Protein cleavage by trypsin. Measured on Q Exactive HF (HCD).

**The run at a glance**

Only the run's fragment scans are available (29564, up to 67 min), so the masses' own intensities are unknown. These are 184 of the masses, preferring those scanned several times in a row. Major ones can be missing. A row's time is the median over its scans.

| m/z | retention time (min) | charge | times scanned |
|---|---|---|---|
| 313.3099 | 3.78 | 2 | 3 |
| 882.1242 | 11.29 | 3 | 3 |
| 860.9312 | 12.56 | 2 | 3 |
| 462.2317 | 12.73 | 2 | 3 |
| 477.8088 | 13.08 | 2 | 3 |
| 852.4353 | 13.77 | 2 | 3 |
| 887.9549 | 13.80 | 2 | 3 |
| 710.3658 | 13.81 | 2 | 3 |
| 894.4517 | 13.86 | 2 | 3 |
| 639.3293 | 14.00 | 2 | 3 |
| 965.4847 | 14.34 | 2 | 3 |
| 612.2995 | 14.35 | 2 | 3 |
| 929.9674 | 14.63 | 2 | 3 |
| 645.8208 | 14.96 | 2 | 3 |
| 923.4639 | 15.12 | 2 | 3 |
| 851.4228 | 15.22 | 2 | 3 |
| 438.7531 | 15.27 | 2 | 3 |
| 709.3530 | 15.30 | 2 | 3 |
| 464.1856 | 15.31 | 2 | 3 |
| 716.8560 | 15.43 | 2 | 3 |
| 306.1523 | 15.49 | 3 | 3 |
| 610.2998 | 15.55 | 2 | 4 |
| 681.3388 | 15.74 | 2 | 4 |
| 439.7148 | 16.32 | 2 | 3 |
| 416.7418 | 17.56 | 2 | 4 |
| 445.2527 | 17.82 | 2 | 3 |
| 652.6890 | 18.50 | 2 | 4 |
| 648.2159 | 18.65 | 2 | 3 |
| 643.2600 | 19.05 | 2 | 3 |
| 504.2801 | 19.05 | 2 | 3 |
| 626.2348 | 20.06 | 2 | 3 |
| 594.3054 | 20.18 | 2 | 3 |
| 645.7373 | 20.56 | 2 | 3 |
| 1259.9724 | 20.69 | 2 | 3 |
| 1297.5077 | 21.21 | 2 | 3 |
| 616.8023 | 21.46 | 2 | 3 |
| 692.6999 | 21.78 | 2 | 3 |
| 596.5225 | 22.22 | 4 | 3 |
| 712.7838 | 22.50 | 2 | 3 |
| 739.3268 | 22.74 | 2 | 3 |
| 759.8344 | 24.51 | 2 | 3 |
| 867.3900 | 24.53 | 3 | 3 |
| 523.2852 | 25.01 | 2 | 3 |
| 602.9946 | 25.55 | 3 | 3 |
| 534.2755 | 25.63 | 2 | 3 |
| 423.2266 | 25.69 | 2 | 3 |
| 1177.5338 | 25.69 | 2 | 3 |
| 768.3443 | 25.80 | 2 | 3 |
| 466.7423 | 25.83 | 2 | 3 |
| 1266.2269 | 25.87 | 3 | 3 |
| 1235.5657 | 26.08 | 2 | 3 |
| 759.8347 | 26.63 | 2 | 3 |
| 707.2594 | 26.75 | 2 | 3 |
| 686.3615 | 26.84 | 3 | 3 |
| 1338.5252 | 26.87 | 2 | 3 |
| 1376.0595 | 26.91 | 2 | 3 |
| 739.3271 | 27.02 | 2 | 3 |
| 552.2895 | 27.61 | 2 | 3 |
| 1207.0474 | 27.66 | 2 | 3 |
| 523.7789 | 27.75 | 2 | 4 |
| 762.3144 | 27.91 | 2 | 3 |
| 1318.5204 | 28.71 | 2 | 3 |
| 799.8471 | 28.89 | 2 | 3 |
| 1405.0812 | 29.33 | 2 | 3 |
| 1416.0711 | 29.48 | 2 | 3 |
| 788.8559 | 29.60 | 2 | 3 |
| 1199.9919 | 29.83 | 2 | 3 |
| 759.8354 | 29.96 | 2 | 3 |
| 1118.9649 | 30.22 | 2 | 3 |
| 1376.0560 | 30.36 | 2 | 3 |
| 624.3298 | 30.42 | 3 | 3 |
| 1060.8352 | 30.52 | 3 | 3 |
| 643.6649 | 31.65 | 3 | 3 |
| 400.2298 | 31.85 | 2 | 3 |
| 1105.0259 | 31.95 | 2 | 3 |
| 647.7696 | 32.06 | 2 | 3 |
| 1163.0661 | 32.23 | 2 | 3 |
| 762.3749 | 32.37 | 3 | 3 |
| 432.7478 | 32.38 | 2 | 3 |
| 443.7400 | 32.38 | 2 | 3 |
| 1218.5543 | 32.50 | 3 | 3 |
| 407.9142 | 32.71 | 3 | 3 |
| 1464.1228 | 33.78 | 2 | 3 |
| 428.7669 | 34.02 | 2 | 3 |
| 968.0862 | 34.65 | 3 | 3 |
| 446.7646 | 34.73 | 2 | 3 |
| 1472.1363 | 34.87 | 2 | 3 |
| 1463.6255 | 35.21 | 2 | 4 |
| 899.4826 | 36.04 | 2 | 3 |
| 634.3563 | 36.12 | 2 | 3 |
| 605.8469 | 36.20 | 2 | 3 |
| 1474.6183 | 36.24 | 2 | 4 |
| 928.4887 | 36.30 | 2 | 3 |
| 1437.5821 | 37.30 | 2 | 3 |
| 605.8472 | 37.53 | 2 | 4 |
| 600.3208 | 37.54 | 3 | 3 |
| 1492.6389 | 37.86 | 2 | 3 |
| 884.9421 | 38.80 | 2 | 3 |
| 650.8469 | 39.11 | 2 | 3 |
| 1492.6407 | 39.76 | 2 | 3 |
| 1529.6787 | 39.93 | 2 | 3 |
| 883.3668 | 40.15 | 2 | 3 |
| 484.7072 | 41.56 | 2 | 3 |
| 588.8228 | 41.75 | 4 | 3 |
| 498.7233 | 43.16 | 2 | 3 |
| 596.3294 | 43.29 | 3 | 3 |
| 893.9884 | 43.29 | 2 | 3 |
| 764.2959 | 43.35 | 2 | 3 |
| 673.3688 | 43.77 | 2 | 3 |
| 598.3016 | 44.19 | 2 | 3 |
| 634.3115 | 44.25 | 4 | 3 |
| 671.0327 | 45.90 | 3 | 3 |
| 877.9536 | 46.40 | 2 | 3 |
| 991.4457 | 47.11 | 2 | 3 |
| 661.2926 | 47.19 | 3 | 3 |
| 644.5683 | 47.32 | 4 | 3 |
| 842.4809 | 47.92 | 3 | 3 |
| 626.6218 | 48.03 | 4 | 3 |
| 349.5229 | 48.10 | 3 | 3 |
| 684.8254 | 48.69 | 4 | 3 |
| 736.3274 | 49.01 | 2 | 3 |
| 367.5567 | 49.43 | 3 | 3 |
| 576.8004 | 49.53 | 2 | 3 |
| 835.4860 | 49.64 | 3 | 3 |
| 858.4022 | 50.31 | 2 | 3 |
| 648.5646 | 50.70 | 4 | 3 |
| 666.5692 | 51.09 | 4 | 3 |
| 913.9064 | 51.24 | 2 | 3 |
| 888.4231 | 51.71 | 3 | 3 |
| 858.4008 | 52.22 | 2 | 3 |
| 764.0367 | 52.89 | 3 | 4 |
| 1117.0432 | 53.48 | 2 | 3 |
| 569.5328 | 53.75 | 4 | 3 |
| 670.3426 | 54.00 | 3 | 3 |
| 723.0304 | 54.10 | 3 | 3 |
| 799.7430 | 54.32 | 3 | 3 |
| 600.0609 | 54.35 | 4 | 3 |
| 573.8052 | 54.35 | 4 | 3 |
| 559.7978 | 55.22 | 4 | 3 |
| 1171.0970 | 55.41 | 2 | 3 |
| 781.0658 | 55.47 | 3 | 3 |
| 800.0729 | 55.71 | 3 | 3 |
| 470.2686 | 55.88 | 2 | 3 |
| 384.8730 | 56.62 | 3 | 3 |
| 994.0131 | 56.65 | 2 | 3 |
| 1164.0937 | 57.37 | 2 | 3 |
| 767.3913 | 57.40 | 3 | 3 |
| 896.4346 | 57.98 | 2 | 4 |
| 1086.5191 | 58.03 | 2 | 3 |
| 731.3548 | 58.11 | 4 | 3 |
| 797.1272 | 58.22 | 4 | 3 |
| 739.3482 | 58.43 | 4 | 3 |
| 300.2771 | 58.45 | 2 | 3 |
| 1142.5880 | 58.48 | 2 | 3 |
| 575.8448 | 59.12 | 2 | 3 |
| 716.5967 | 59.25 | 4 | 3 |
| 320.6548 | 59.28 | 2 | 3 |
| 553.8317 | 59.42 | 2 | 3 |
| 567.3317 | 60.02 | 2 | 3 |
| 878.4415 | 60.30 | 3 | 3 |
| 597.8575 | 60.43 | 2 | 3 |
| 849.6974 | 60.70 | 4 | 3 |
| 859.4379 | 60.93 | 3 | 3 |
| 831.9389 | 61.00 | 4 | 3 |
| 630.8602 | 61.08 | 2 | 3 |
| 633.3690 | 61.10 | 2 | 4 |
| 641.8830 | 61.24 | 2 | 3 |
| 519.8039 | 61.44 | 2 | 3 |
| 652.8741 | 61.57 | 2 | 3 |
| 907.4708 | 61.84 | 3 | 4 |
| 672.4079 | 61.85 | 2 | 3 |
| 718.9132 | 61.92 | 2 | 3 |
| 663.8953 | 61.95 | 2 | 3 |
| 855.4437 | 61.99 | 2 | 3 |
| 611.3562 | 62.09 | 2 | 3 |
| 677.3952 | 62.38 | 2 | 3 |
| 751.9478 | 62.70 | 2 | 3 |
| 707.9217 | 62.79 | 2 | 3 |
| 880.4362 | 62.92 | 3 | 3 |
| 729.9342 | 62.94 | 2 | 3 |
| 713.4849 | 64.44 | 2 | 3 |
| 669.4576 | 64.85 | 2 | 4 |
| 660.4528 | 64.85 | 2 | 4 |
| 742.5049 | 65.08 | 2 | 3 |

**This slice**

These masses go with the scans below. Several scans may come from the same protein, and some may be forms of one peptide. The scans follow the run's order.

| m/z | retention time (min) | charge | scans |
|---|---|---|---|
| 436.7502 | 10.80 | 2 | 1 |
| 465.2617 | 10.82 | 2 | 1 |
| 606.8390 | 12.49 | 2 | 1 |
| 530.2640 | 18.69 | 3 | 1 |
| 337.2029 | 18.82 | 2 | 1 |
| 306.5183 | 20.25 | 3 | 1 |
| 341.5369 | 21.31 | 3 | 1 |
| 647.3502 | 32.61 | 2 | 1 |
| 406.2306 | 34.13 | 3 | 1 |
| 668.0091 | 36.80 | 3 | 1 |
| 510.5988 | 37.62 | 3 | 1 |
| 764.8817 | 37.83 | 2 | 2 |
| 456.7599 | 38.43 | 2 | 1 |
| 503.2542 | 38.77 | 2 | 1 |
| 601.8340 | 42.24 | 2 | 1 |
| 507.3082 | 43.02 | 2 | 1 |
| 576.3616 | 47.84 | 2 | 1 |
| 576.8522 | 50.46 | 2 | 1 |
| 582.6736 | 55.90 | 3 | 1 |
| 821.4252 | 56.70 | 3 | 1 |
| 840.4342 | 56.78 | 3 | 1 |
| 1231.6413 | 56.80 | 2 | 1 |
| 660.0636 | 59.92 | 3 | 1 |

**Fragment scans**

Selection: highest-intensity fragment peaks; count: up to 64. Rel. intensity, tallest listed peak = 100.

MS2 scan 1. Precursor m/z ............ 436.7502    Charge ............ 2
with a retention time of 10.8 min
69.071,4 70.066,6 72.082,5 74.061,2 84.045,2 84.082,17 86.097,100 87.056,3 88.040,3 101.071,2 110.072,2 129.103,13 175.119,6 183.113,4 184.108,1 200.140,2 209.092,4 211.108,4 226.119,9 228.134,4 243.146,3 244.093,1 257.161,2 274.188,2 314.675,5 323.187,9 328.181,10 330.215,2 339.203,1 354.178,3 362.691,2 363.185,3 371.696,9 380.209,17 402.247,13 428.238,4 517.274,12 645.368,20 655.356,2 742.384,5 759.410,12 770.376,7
Peak labels: 72.082 = imm. V | 84.045 = imm. Q-NH3 | 84.082 = imm. K-NH3 | 86.097 = imm. L/I | 87.056 = imm. N | 88.040 = imm. D | 101.071 = imm. Q | 175.119 = y1 | 200.140 = a2 | 211.108 = b2-NH3 | 228.134 = b2 | 243.146 = internal NK | 244.093 = internal DQ | 257.161 = y2-NH3 | 274.188 = y2 | 314.675 = y5-NH3++ | 323.187 = y5++ | 339.203 = b3-NH3 | 371.696 = y6-NH3++ | 380.209 = y6++ | 402.247 = y3 | 428.238 = p-NH3++ | 517.274 = y4 | 645.368 = y5 | 742.384 = y6-NH3 | 759.410 = y6
Suggested sequence: INKDQVR [high]

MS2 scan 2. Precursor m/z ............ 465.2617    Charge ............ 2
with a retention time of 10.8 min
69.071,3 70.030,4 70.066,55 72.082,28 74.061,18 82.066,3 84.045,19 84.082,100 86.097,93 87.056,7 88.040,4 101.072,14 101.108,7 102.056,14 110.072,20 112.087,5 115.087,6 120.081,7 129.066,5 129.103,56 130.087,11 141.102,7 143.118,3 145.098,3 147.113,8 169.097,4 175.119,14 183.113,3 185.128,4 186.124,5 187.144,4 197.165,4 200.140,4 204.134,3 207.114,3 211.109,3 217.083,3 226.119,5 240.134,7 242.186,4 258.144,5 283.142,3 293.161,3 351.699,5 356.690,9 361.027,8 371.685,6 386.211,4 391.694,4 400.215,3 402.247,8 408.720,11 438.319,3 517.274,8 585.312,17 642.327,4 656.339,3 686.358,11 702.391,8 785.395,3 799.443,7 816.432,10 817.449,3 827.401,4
Relative to scan 1, the neutral mass is about 57.02 Da heavier. Recurring here: scan 1's y1, y3 and y4. Shifted by that mass, divided by the ion's charge: scan 1's y5 to 702.391, y5++ to 351.699, y6 to 816.432, y6++ to 408.720.
Peak labels: 72.082 = imm. V | 84.045 = imm. Q-NH3 | 86.097 = imm. L/I | 87.056 = imm. N | 88.040 = imm. D | 101.072 = imm. Q | 112.087 = imm. R-NH3 | 175.119 = y1 | 200.140 = a2 | 211.109 = b2-NH3 | 351.699 = y5++ | 402.247 = y3 | 408.720 = y6++ | 517.274 = y4 | 656.339 = b5 | 702.391 = y5 | 816.432 = y6
Suggested sequence: INK[Carbamidomethyl]DQVR [medium]

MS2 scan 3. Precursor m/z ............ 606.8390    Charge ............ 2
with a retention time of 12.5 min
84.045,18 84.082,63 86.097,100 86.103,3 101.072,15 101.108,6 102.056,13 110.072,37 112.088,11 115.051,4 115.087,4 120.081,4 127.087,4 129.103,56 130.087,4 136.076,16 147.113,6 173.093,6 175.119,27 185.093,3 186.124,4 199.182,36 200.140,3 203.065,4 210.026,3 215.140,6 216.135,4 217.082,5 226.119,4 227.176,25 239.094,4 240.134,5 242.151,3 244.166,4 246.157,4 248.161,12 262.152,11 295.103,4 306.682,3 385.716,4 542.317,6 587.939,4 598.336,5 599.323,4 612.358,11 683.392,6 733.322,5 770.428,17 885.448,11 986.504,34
Peak labels: 84.082 = imm. K-NH3 | 86.097 = imm. L/I | 101.108 = imm. K | 110.072 = imm. H | 112.088 = imm. R-NH3 | 175.119 = y1 | 199.182 = a2 | 200.140 = internal KA | 203.065 = internal DS | 215.140 = internal LT | 217.082 = internal TD | 227.176 = b2 | 246.157 = y2 | 306.682 = y5++ | 385.716 = y7++ | 612.358 = y5 | 683.392 = y6 | 770.428 = y7 | 885.448 = y8 | 986.504 = y9
Suggested sequence: ILTDSAHTKAR [high]

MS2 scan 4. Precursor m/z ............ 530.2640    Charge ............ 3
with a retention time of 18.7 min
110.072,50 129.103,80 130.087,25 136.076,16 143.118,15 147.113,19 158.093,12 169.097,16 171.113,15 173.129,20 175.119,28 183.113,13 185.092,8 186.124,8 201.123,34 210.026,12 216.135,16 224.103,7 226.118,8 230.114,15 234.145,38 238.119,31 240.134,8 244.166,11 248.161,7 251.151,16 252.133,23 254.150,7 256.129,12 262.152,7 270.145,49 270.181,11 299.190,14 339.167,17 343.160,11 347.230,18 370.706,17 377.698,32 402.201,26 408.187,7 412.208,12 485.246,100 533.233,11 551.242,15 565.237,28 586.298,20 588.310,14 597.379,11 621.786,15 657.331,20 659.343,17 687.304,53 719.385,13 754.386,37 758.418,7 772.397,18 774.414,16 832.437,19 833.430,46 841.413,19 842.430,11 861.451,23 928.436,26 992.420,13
Peak labels: 110.072 = imm. H | 129.103 = y1-H2O | 130.087 = y1-NH3 | 147.113 = y1 | 216.135 = y2-H2O | 234.145 = y2 | 299.190 = y5++ | 347.230 = y3 | 565.237 = b10++ | 597.379 = y5 | 621.786 = b11++ | 687.304 = b6 | 992.420 = b9
Suggested sequence: NTRAEDM[Oxidation]SAHLISK [fairly high]

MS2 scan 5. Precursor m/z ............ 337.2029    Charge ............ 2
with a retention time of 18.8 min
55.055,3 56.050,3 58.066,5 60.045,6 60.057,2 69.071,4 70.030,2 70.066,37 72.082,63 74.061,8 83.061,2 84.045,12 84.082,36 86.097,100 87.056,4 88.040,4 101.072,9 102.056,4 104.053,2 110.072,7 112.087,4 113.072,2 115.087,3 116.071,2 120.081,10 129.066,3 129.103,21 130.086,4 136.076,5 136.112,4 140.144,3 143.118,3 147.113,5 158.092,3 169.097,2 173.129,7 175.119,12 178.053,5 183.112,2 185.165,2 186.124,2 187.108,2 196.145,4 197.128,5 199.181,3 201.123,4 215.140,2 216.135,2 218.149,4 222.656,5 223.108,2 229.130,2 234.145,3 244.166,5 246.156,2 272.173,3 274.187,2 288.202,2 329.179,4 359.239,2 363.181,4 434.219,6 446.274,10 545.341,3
Peak labels: 60.045 = imm. S | 72.082 = imm. V | 86.097 = imm. L/I | 101.072 = a2 | 112.087 = imm. R-NH3 | 129.066 = b2 | 158.092 = y1-NH3 | 169.097 = internal VS-H2O | 173.129 = internal SI-CO | 175.119 = y1 | 183.112 = internal SI-H2O | 187.108 = internal VS | 201.123 = internal SI | 229.130 = y2-NH3 | 246.156 = y2 | 359.239 = y3 | 446.274 = y4 | 545.341 = y5
Suggested sequence: GAVSIAR [fairly high]

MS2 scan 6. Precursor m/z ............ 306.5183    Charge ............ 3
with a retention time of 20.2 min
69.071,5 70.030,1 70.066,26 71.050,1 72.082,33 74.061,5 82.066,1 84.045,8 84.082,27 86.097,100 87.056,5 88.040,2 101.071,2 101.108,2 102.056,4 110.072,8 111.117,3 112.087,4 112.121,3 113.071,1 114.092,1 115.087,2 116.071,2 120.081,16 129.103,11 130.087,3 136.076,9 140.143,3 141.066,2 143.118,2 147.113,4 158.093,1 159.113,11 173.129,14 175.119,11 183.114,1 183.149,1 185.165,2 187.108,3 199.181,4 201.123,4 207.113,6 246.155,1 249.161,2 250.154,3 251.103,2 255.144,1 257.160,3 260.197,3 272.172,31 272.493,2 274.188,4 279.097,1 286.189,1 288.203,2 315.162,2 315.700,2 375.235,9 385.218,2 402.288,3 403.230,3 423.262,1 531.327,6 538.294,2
Peak labels: 72.082 = imm. V | 74.061 = y1++ | 84.045 = imm. E-H2O | 84.082 = imm. K-NH3 | 86.097 = imm. L/I | 101.108 = imm. K | 102.056 = imm. E | 112.087 = imm. R-NH3 | 129.103 = y1-H2O | 130.087 = y1-NH3 | 147.113 = y1 | 159.113 = internal SV-CO | 173.129 = a2 | 183.114 = b2-H2O | 187.108 = internal SV | 201.123 = b2 | 257.160 = y4-H2O++ | 286.189 = y2-NH3 | 315.700 = y5++ | 385.218 = internal EVR | 402.288 = y3 | 531.327 = y4
Suggested sequence: SISVEVRK [high]

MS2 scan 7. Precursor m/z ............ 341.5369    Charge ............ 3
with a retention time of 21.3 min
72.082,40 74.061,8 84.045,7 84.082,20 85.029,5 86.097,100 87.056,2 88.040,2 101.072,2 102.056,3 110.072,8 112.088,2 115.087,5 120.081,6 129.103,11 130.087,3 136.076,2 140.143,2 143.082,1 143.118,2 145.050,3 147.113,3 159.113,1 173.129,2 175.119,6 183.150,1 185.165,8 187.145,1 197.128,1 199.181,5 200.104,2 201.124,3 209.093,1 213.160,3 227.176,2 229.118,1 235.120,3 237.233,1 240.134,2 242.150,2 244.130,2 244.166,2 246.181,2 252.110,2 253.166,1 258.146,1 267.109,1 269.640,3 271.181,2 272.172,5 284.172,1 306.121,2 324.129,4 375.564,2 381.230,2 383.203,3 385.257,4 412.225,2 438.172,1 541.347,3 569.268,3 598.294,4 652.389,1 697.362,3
Peak labels: 72.082 = imm. V | 74.061 = y1++ | 84.045 = imm. Q-NH3 | 84.082 = imm. K-NH3 | 86.097 = imm. L/I | 88.040 = imm. D | 101.072 = imm. Q | 110.072 = imm. H | 129.103 = y1-H2O | 130.087 = y1-NH3 | 147.113 = y1 | 185.165 = a2 | 199.181 = internal LI-CO | 213.160 = b2 | 227.176 = internal LI | 258.146 = y2-NH3 | 324.129 = internal ADH | 598.294 = y5 | 697.362 = y6
Suggested sequence: VLIVADHQK [fairly high]

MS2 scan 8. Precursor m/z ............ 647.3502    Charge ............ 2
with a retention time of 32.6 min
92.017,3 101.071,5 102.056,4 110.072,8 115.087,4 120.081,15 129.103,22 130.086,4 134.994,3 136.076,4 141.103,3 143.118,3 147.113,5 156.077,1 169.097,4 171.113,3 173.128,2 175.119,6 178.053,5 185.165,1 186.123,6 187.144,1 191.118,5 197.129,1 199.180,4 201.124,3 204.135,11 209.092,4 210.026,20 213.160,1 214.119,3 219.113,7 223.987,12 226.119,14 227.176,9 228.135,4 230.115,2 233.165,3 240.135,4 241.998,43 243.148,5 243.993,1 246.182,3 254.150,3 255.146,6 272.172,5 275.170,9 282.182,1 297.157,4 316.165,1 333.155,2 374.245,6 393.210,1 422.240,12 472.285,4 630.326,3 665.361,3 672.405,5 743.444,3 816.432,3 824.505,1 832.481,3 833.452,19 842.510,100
Peak labels: 120.081 = imm. F | 129.103 = y1-H2O | 130.086 = y1-NH3 | 147.113 = y1 | 186.123 = y2-H2O | 191.118 = a2 | 204.135 = y2 | 219.113 = b2 | 333.155 = b3 | 665.361 = y6 | 816.432 = y8-NH3 | 833.452 = y8
Suggested sequence: FANKPAFSNLGK [high]

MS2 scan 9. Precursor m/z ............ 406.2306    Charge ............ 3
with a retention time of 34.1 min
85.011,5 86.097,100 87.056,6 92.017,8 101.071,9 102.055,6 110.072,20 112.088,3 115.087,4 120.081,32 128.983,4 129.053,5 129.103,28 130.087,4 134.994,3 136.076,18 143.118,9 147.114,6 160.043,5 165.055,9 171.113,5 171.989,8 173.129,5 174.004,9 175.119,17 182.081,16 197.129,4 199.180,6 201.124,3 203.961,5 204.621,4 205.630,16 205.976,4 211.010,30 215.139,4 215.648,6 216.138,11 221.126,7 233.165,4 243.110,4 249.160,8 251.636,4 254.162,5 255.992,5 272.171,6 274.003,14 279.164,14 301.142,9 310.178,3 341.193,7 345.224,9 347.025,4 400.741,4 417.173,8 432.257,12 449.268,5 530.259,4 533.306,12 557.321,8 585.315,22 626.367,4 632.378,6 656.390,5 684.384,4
Peak labels: 86.097 = imm. L/I | 112.088 = imm. R-NH3 | 120.081 = imm. F | 175.119 = y1 | 254.162 = b2 | 341.193 = b3 | 345.224 = y3 | 432.257 = y4 | 533.306 = y5 | 557.321 = a5 | 585.315 = b5 | 632.378 = y6 | 656.390 = a6 | 684.384 = b6
Suggested sequence: PRSPFVTSGLR [high]

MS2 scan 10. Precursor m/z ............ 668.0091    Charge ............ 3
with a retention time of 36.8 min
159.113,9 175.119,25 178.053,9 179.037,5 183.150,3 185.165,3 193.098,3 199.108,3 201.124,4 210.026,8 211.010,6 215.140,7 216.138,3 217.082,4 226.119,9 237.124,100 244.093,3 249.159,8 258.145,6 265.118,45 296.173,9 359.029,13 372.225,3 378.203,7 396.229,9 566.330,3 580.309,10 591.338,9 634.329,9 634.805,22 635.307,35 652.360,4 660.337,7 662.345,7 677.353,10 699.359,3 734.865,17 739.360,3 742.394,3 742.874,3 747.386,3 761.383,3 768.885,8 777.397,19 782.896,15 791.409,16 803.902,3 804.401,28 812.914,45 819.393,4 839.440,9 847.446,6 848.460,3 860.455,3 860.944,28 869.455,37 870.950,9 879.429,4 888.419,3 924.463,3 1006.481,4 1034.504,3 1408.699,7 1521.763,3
Peak labels: 175.119 = y1 | 201.124 = internal SI | 217.082 = internal ES | 237.124 = a2 | 244.093 = internal EN | 265.118 = b2 | 296.173 = y4++ | 378.203 = b3 | 396.229 = y6++ | 591.338 = y4 | 634.329 = y15+++ | 677.353 = y10++ | 768.885 = y12-NH3++ | 777.397 = y12++ | 803.902 = y13-H2O++ | 804.401 = y13-NH3++ | 812.914 = y13++ | 860.455 = y14-H2O++ | 860.944 = y14-NH3++ | 869.455 = y14++
Suggested sequence: TYIAAENRYESIPYRR [fairly high]

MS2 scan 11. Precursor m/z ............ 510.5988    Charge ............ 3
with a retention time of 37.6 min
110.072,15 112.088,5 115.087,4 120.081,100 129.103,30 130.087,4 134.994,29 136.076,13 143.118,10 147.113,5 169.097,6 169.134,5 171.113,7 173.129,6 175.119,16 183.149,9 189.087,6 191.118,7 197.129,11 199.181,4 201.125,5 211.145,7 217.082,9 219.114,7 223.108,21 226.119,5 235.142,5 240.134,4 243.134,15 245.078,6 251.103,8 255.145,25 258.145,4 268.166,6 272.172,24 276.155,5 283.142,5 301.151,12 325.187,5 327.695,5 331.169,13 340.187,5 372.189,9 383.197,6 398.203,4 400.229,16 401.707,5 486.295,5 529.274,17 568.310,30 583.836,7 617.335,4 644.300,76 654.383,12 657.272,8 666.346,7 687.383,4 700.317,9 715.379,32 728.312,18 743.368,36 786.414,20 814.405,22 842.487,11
Peak labels: 112.088 = imm. R-NH3 | 120.081 = imm. F | 143.118 = internal VA-CO | 169.097 = b2-NH3 | 169.134 = internal PV-CO | 171.113 = internal VA | 175.119 = y1 | 191.118 = internal AF-CO | 197.129 = internal PV | 217.082 = internal DE-CO | 219.114 = internal AF | 226.119 = internal QP | 240.134 = b5-H2O++ | 245.078 = internal DE | 255.145 = y2-NH3 | 268.166 = internal PVA | 272.172 = y2 | 283.142 = b3-H2O | 301.151 = b3 | 372.189 = y6++ | 398.203 = b4 | 400.229 = y3 | 529.274 = y4 | 568.310 = b6 | 644.300 = y5 | 687.383 = a7 | 715.379 = b7 | 743.368 = y6 | 786.414 = b8 | 814.405 = y7
Suggested sequence: KGDPVAFAVDEQPR as its M+1 isotope [high]

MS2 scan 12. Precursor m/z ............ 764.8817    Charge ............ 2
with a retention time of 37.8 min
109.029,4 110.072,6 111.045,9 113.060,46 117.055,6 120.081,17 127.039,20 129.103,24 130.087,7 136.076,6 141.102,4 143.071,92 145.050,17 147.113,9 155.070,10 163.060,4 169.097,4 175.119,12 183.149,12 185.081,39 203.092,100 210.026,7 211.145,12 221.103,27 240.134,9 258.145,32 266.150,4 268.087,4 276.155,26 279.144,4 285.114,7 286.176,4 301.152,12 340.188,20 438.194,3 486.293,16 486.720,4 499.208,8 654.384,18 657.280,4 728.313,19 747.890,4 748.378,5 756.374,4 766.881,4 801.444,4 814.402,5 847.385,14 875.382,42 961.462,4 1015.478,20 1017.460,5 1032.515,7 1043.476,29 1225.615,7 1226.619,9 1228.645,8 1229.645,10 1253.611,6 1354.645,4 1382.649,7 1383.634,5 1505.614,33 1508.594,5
Peak labels: 120.081 = imm. F | 169.097 = b2-NH3 | 175.119 = y1 | 301.152 = b3 | 756.374 = p-NH3++ | 814.402 = y7 | 961.462 = y8 | 1015.478 = y9-NH3 | 1032.515 = y9 | 1228.645 = y11 | 1229.645 = y11 iso1 | 1354.645 = b13 | 1382.649 = y13-H2O | 1383.634 = y13-NH3
Suggested sequence: KGDPVAFAVDEQPR [fairly high]

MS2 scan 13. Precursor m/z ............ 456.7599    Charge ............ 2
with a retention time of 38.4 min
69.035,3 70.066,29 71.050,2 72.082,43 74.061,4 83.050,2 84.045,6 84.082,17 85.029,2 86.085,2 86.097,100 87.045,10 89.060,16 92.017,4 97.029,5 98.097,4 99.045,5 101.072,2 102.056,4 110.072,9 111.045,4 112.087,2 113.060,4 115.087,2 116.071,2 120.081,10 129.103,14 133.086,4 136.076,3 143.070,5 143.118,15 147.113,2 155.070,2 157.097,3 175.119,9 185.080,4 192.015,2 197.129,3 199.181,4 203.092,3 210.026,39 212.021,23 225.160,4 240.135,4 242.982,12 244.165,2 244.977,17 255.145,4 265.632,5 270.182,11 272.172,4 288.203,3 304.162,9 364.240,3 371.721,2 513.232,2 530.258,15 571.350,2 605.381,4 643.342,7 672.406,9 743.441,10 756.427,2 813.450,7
Peak labels: 70.066 = imm. P | 72.082 = imm. V | 84.045 = imm. E-H2O | 86.097 = imm. L/I | 102.056 = imm. E | 112.087 = imm. R-NH3 | 129.103 = a2 | 157.097 = b2 | 175.119 = y1 | 265.632 = y4++ | 270.182 = b3 | 304.162 = y2 | 513.232 = y4-NH3 | 530.258 = y4 | 643.342 = y5 | 756.427 = y6 | 813.450 = y7
Suggested sequence: VGLLPQ[Deamidated]ER [high]

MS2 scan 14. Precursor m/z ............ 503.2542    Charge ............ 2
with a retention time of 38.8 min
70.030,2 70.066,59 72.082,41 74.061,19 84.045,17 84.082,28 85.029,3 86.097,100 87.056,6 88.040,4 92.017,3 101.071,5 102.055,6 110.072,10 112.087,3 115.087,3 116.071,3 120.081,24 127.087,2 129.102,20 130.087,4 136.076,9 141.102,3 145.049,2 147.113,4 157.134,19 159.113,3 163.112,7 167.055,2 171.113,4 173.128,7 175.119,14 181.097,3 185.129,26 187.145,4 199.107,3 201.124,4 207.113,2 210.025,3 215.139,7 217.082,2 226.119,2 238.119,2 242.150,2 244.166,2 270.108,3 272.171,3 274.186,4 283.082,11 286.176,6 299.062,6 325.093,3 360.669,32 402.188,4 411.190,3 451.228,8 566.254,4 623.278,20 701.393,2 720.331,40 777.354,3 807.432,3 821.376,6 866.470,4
Peak labels: 70.066 = imm. P | 74.061 = imm. T | 84.045 = imm. E-H2O | 86.097 = imm. L/I | 88.040 = imm. D | 102.055 = imm. E | 112.087 = imm. R-NH3 | 120.081 = imm. F | 157.134 = a2 | 171.113 = internal TP-CO | 175.119 = y1 | 181.097 = internal TP-H2O | 185.129 = b2 | 187.145 = internal LT-CO | 199.107 = internal TP | 215.139 = internal LT | 270.108 = internal PGD | 286.176 = b3 | 360.669 = y6++ | 402.188 = y7-H2O++ | 411.190 = y7++ | 451.228 = y3 | 566.254 = y4 | 623.278 = y5 | 720.331 = y6 | 821.376 = y7
Suggested sequence: ALTPGDFER [high]

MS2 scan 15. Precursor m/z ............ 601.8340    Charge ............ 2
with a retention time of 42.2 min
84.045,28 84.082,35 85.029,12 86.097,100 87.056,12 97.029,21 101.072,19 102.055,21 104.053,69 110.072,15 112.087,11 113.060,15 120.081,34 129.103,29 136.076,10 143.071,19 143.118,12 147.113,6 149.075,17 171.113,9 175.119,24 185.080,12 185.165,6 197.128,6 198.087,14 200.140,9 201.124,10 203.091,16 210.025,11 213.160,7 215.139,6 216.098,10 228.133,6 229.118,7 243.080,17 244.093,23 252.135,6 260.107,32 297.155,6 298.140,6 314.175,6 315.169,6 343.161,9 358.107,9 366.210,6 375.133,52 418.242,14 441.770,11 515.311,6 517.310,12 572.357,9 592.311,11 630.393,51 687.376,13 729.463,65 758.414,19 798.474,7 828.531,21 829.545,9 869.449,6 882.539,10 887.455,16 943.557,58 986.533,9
Peak labels: 84.045 = imm. Q-NH3 | 86.097 = imm. L/I | 101.072 = imm. Q | 104.053 = imm. M | 112.087 = imm. R-NH3 | 143.118 = internal VA-CO | 171.113 = internal VA | 175.119 = y1 | 185.165 = internal VI-CO | 213.160 = internal VI | 216.098 = internal QD-CO | 243.080 = b2-NH3 | 244.093 = internal QD | 260.107 = b2 | 343.161 = internal QDV | 358.107 = b3-NH3 | 375.133 = b3 | 418.242 = y4 | 517.310 = y5 | 630.393 = y6 | 729.463 = y7 | 828.531 = y8 | 943.557 = y9
Suggested sequence: MQDVVIVAATR [high]

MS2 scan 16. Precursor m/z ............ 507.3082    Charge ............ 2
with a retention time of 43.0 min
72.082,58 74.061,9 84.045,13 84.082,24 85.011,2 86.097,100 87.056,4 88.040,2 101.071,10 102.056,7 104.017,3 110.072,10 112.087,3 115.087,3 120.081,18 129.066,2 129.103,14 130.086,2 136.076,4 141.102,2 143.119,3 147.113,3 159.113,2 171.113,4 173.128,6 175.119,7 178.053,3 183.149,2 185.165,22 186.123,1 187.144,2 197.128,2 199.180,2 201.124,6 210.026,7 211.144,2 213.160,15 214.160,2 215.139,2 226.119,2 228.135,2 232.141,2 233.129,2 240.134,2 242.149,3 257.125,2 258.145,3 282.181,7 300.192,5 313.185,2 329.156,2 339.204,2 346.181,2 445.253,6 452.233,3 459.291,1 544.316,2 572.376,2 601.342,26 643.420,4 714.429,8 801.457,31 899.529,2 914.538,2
Peak labels: 72.082 = imm. V | 86.097 = imm. L/I | 87.056 = imm. N | 112.087 = imm. R-NH3 | 143.119 = internal LG-CO | 171.113 = internal LG | 173.128 = internal LS-CO | 175.119 = y1 | 185.165 = a2 | 201.124 = internal LS | 213.160 = b2 | 232.141 = y2 | 240.134 = internal SLG-H2O | 258.145 = internal SLG | 282.181 = b3-H2O | 300.192 = b3 | 313.185 = internal VVN | 329.156 = y3-NH3 | 346.181 = y3 | 445.253 = y4 | 544.316 = y5 | 601.342 = y6 | 714.429 = y7 | 801.457 = y8 | 914.538 = y9
Suggested sequence: VLSLGVVNGR [high]

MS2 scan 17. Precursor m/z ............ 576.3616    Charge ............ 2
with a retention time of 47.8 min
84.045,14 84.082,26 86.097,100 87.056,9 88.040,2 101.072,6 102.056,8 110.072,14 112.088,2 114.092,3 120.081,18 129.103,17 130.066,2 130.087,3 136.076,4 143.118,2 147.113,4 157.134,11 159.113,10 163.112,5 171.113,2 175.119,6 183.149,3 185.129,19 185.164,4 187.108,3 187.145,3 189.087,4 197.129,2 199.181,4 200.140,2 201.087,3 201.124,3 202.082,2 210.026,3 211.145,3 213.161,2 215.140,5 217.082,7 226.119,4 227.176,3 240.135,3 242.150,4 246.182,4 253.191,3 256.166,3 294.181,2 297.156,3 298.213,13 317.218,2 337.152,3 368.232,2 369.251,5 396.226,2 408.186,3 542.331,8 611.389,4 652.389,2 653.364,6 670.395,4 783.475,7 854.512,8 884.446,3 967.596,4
Peak labels: 84.045 = imm. Q-NH3 | 84.082 = imm. K-NH3 | 86.097 = imm. L/I | 101.072 = imm. Q | 129.103 = y1-H2O | 130.087 = y1-NH3 | 143.118 = internal AV-CO | 147.113 = y1 | 157.134 = a2 | 171.113 = internal AV | 185.129 = b2 | 199.181 = internal LL-CO | 226.119 = internal GPA | 227.176 = internal LL | 240.135 = internal PAA | 242.150 = internal LQ | 246.182 = y2 | 297.156 = internal GPAA | 298.213 = b3 | 317.218 = y3 | 369.251 = b4 | 396.226 = internal LQGP | 542.331 = y6 | 653.364 = y7-NH3 | 670.395 = y7 | 783.475 = y8 | 854.512 = y9 | 967.596 = y10
Suggested sequence: ALLALQGPAAVK [high]

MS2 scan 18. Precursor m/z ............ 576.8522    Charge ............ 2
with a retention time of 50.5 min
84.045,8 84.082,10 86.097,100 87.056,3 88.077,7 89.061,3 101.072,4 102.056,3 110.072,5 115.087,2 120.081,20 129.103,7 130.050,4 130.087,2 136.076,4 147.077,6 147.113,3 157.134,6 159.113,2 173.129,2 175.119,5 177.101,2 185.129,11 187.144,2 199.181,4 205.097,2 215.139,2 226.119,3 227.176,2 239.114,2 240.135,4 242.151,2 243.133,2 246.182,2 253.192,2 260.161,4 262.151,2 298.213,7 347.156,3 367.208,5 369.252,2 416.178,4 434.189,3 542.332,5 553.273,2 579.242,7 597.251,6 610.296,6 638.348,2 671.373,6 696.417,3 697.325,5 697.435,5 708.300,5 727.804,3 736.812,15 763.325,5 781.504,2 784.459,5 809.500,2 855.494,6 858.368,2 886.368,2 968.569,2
Compared with scan 17, this peptide measures about 0.98 Da heavier. Recurring here: that scan's b2, b3, b4, y1, y2 and y6. Shifted by that mass: scan 17's y7 to 671.373, y8 to 784.459, y9 to 855.494, y10 to 968.569.
Peak labels: 84.082 = imm. K-NH3 | 86.097 = imm. L/I | 129.103 = y1-H2O | 130.087 = y1-NH3 | 147.113 = y1 | 157.134 = a2 | 185.129 = b2 | 199.181 = internal LL-CO | 215.139 = internal LQ[Deamidated]-CO | 226.119 = internal GPA | 227.176 = internal LL | 240.135 = internal PAA | 242.151 = internal AAV | 243.133 = internal LQ[Deamidated] | 246.182 = y2 | 298.213 = b3 | 369.252 = b4 | 542.332 = y6 | 671.373 = y7 | 784.459 = y8 | 855.494 = y9 | 968.569 = y10
Suggested sequence: ALLALQ[Deamidated]GPAAVK [high]

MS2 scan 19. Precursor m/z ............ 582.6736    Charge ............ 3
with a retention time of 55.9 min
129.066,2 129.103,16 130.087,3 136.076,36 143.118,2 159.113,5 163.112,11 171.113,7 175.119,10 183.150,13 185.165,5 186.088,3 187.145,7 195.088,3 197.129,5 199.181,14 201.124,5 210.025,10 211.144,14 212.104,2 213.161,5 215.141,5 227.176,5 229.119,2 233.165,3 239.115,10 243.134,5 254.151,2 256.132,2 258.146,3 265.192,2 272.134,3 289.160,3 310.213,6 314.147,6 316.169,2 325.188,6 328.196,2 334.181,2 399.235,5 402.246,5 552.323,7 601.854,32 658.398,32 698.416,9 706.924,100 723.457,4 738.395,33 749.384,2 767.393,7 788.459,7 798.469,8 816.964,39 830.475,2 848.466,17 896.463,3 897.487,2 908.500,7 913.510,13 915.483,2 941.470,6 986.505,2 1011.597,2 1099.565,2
Peak labels: 136.076 = imm. Y | 143.118 = a2 | 171.113 = b2 | 175.119 = y1 | 183.150 = internal PL-CO | 185.165 = internal LV-CO | 211.144 = internal PL | 213.161 = internal LV | 272.134 = y3-NH3 | 289.160 = y3 | 310.213 = internal PLV | 316.169 = b3-H2O | 334.181 = b3 | 402.246 = y4 | 552.323 = y10++ | 601.854 = y11++ | 658.398 = y12++ | 698.416 = y13-NH3++ | 706.924 = y13++ | 788.459 = y14++ | 816.964 = y15++ | 848.466 = y8
Suggested sequence: IGYPLVVRPSYVLGGR [high]

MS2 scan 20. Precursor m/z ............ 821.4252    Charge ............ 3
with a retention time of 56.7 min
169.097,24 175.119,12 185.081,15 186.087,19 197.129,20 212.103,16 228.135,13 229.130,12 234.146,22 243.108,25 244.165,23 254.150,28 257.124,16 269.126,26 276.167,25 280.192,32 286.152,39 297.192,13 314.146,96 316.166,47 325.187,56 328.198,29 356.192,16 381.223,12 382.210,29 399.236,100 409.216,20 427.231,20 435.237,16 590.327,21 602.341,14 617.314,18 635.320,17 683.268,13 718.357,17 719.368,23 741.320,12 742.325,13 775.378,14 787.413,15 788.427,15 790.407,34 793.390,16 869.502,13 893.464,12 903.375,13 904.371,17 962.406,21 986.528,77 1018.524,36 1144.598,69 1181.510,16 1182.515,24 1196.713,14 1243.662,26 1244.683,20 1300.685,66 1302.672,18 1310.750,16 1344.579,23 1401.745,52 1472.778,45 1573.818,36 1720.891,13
Peak labels: 169.097 = internal PA | 175.119 = y1 | 186.087 = b3 | 197.129 = internal PV | 229.130 = a4 | 243.108 = internal GGAG | 257.124 = b4 | 276.167 = y2 | 286.152 = a5 | 314.146 = b5 | 316.166 = internal PAF | 399.236 = a6 | 409.216 = b6-H2O | 427.231 = b6 | 590.327 = y5 | 635.320 = internal PAFFTA | 719.368 = y6 | 787.413 = y16++ | 790.407 = y7 | 986.528 = y9 | 1018.524 = y20++ | 1144.598 = y11 | 1243.662 = y12 | 1300.685 = y13 | 1401.745 = y14 | 1472.778 = y15 | 1720.891 = y17
Suggested sequence: AGGAGIPAFFTATGVGTPVAEGKETR [high]

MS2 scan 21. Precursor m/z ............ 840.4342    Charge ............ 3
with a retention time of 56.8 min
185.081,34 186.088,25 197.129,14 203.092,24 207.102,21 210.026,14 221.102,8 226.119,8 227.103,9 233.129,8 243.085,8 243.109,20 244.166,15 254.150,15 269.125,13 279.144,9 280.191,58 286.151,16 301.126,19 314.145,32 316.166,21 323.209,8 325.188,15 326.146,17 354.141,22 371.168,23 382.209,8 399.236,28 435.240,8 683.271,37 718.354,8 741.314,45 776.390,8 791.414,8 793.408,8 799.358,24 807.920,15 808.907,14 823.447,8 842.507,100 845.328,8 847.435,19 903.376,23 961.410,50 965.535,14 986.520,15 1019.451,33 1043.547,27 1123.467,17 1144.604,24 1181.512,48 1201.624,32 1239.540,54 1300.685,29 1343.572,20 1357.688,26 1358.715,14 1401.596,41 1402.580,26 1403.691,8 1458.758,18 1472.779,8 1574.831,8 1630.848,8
Peak labels: 186.088 = b3 | 286.151 = a5 | 314.145 = b5 | 776.390 = y6 | 847.435 = y7 | 1043.547 = y9 | 1144.604 = y10 | 1201.624 = y11 | 1300.685 = y12 | 1357.688 = y13 | 1458.758 = y14 | 1630.848 = y16
Suggested sequence: AGGAGIPAFFTATGVGTPVAEGK[Carbamidomethyl]ETR [very low]; AGGAGIPAFFTATGVGTPVAE[Carbamidomethyl]GKETR [very low]; AGGAGIPAFFTATGVGTPVAEGKE[Carbamidomethyl]TR [very low]

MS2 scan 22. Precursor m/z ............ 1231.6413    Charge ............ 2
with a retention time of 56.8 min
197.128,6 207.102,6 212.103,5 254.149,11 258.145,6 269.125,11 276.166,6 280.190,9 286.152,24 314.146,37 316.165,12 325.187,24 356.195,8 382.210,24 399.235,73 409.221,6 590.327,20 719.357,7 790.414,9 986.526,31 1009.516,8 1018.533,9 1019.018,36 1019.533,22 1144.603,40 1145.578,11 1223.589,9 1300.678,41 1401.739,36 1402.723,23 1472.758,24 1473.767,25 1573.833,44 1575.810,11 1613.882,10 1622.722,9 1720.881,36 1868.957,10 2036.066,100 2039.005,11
The same neutral mass as scan 20, in a different charge state and at about the same time. The peaks in common include that scan's y7, y9, y11, y13, y14, y15, y17 and y20++.
Peak labels: 197.128 = internal PV | 258.145 = internal KE | 276.166 = y2 | 286.152 = a5 | 314.146 = b5 | 316.165 = internal PAF | 409.221 = b6-H2O | 590.327 = y5 | 719.357 = y6 | 790.414 = y7 | 986.526 = y9 | 1009.516 = y20-H2O++ | 1018.533 = y20++ | 1144.603 = y11 | 1300.678 = y13 | 1401.739 = y14 | 1472.758 = y15 | 1473.767 = y15 iso1 | 1573.833 = y16 | 1720.881 = y17 | 2036.066 = y20
Suggested sequence: AGGAGIPAFFTATGVGTPVAEGKETR [high]

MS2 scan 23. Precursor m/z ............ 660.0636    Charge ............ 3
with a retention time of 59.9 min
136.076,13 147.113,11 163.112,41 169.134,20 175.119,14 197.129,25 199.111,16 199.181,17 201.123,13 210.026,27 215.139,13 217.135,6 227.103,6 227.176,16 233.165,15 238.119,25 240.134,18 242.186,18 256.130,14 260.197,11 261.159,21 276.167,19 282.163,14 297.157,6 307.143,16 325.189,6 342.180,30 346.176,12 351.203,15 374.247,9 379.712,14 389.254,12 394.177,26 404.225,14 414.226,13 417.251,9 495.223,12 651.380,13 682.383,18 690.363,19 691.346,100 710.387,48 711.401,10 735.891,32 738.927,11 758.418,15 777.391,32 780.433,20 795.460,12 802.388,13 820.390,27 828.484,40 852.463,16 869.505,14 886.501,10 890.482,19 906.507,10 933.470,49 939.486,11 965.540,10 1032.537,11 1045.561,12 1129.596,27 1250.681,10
Peak labels: 147.113 = y1 | 242.186 = b2 | 260.197 = y2 | 389.254 = b3 | 682.383 = y13++ | 738.927 = y14++ | 795.460 = y15++ | 828.484 = y8 | 965.540 = y9 | 1250.681 = y12
Suggested sequence: IKFLLLEGVHPSAVDVLK [fairly high]

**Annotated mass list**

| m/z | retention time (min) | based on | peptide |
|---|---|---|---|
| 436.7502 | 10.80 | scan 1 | INKDQVR |
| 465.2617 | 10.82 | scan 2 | INK[Carbamidomethyl]DQVR (uncertain) |
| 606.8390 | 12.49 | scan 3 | ILTDSAHTKAR |
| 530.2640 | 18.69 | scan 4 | NTRAEDM[Oxidation]SAHLISK |
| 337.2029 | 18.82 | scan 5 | GAVSIAR |
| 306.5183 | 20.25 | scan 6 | SISVEVRK |
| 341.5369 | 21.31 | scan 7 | VLIVADHQK |
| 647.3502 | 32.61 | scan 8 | FANKPAFSNLGK |
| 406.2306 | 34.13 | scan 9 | PRSPFVTSGLR |
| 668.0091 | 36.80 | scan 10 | TYIAAENRYESIPYRR |
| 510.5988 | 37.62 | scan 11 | KGDPVAFAVDEQPR as its M+1 isotope |
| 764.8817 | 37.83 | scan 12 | KGDPVAFAVDEQPR |
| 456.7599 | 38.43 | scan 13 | VGLLPQ[Deamidated]ER |
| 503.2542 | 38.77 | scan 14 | ALTPGDFER |
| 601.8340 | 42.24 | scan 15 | MQDVVIVAATR |
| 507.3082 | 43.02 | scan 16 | VLSLGVVNGR |
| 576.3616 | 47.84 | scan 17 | ALLALQGPAAVK |
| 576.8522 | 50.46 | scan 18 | ALLALQ[Deamidated]GPAAVK |
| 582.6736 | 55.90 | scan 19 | IGYPLVVRPSYVLGGR |
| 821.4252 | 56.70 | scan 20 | AGGAGIPAFFTATGVGTPVAEGKETR |
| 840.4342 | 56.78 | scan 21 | AGGAGIPAFFTATGVGTPVAEGK[Carbamidomethyl]ETR (only a guess) |
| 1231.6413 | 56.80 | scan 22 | AGGAGIPAFFTATGVGTPVAEGKETR |
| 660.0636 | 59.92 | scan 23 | IKFLLLEGVHPSAVDVLK |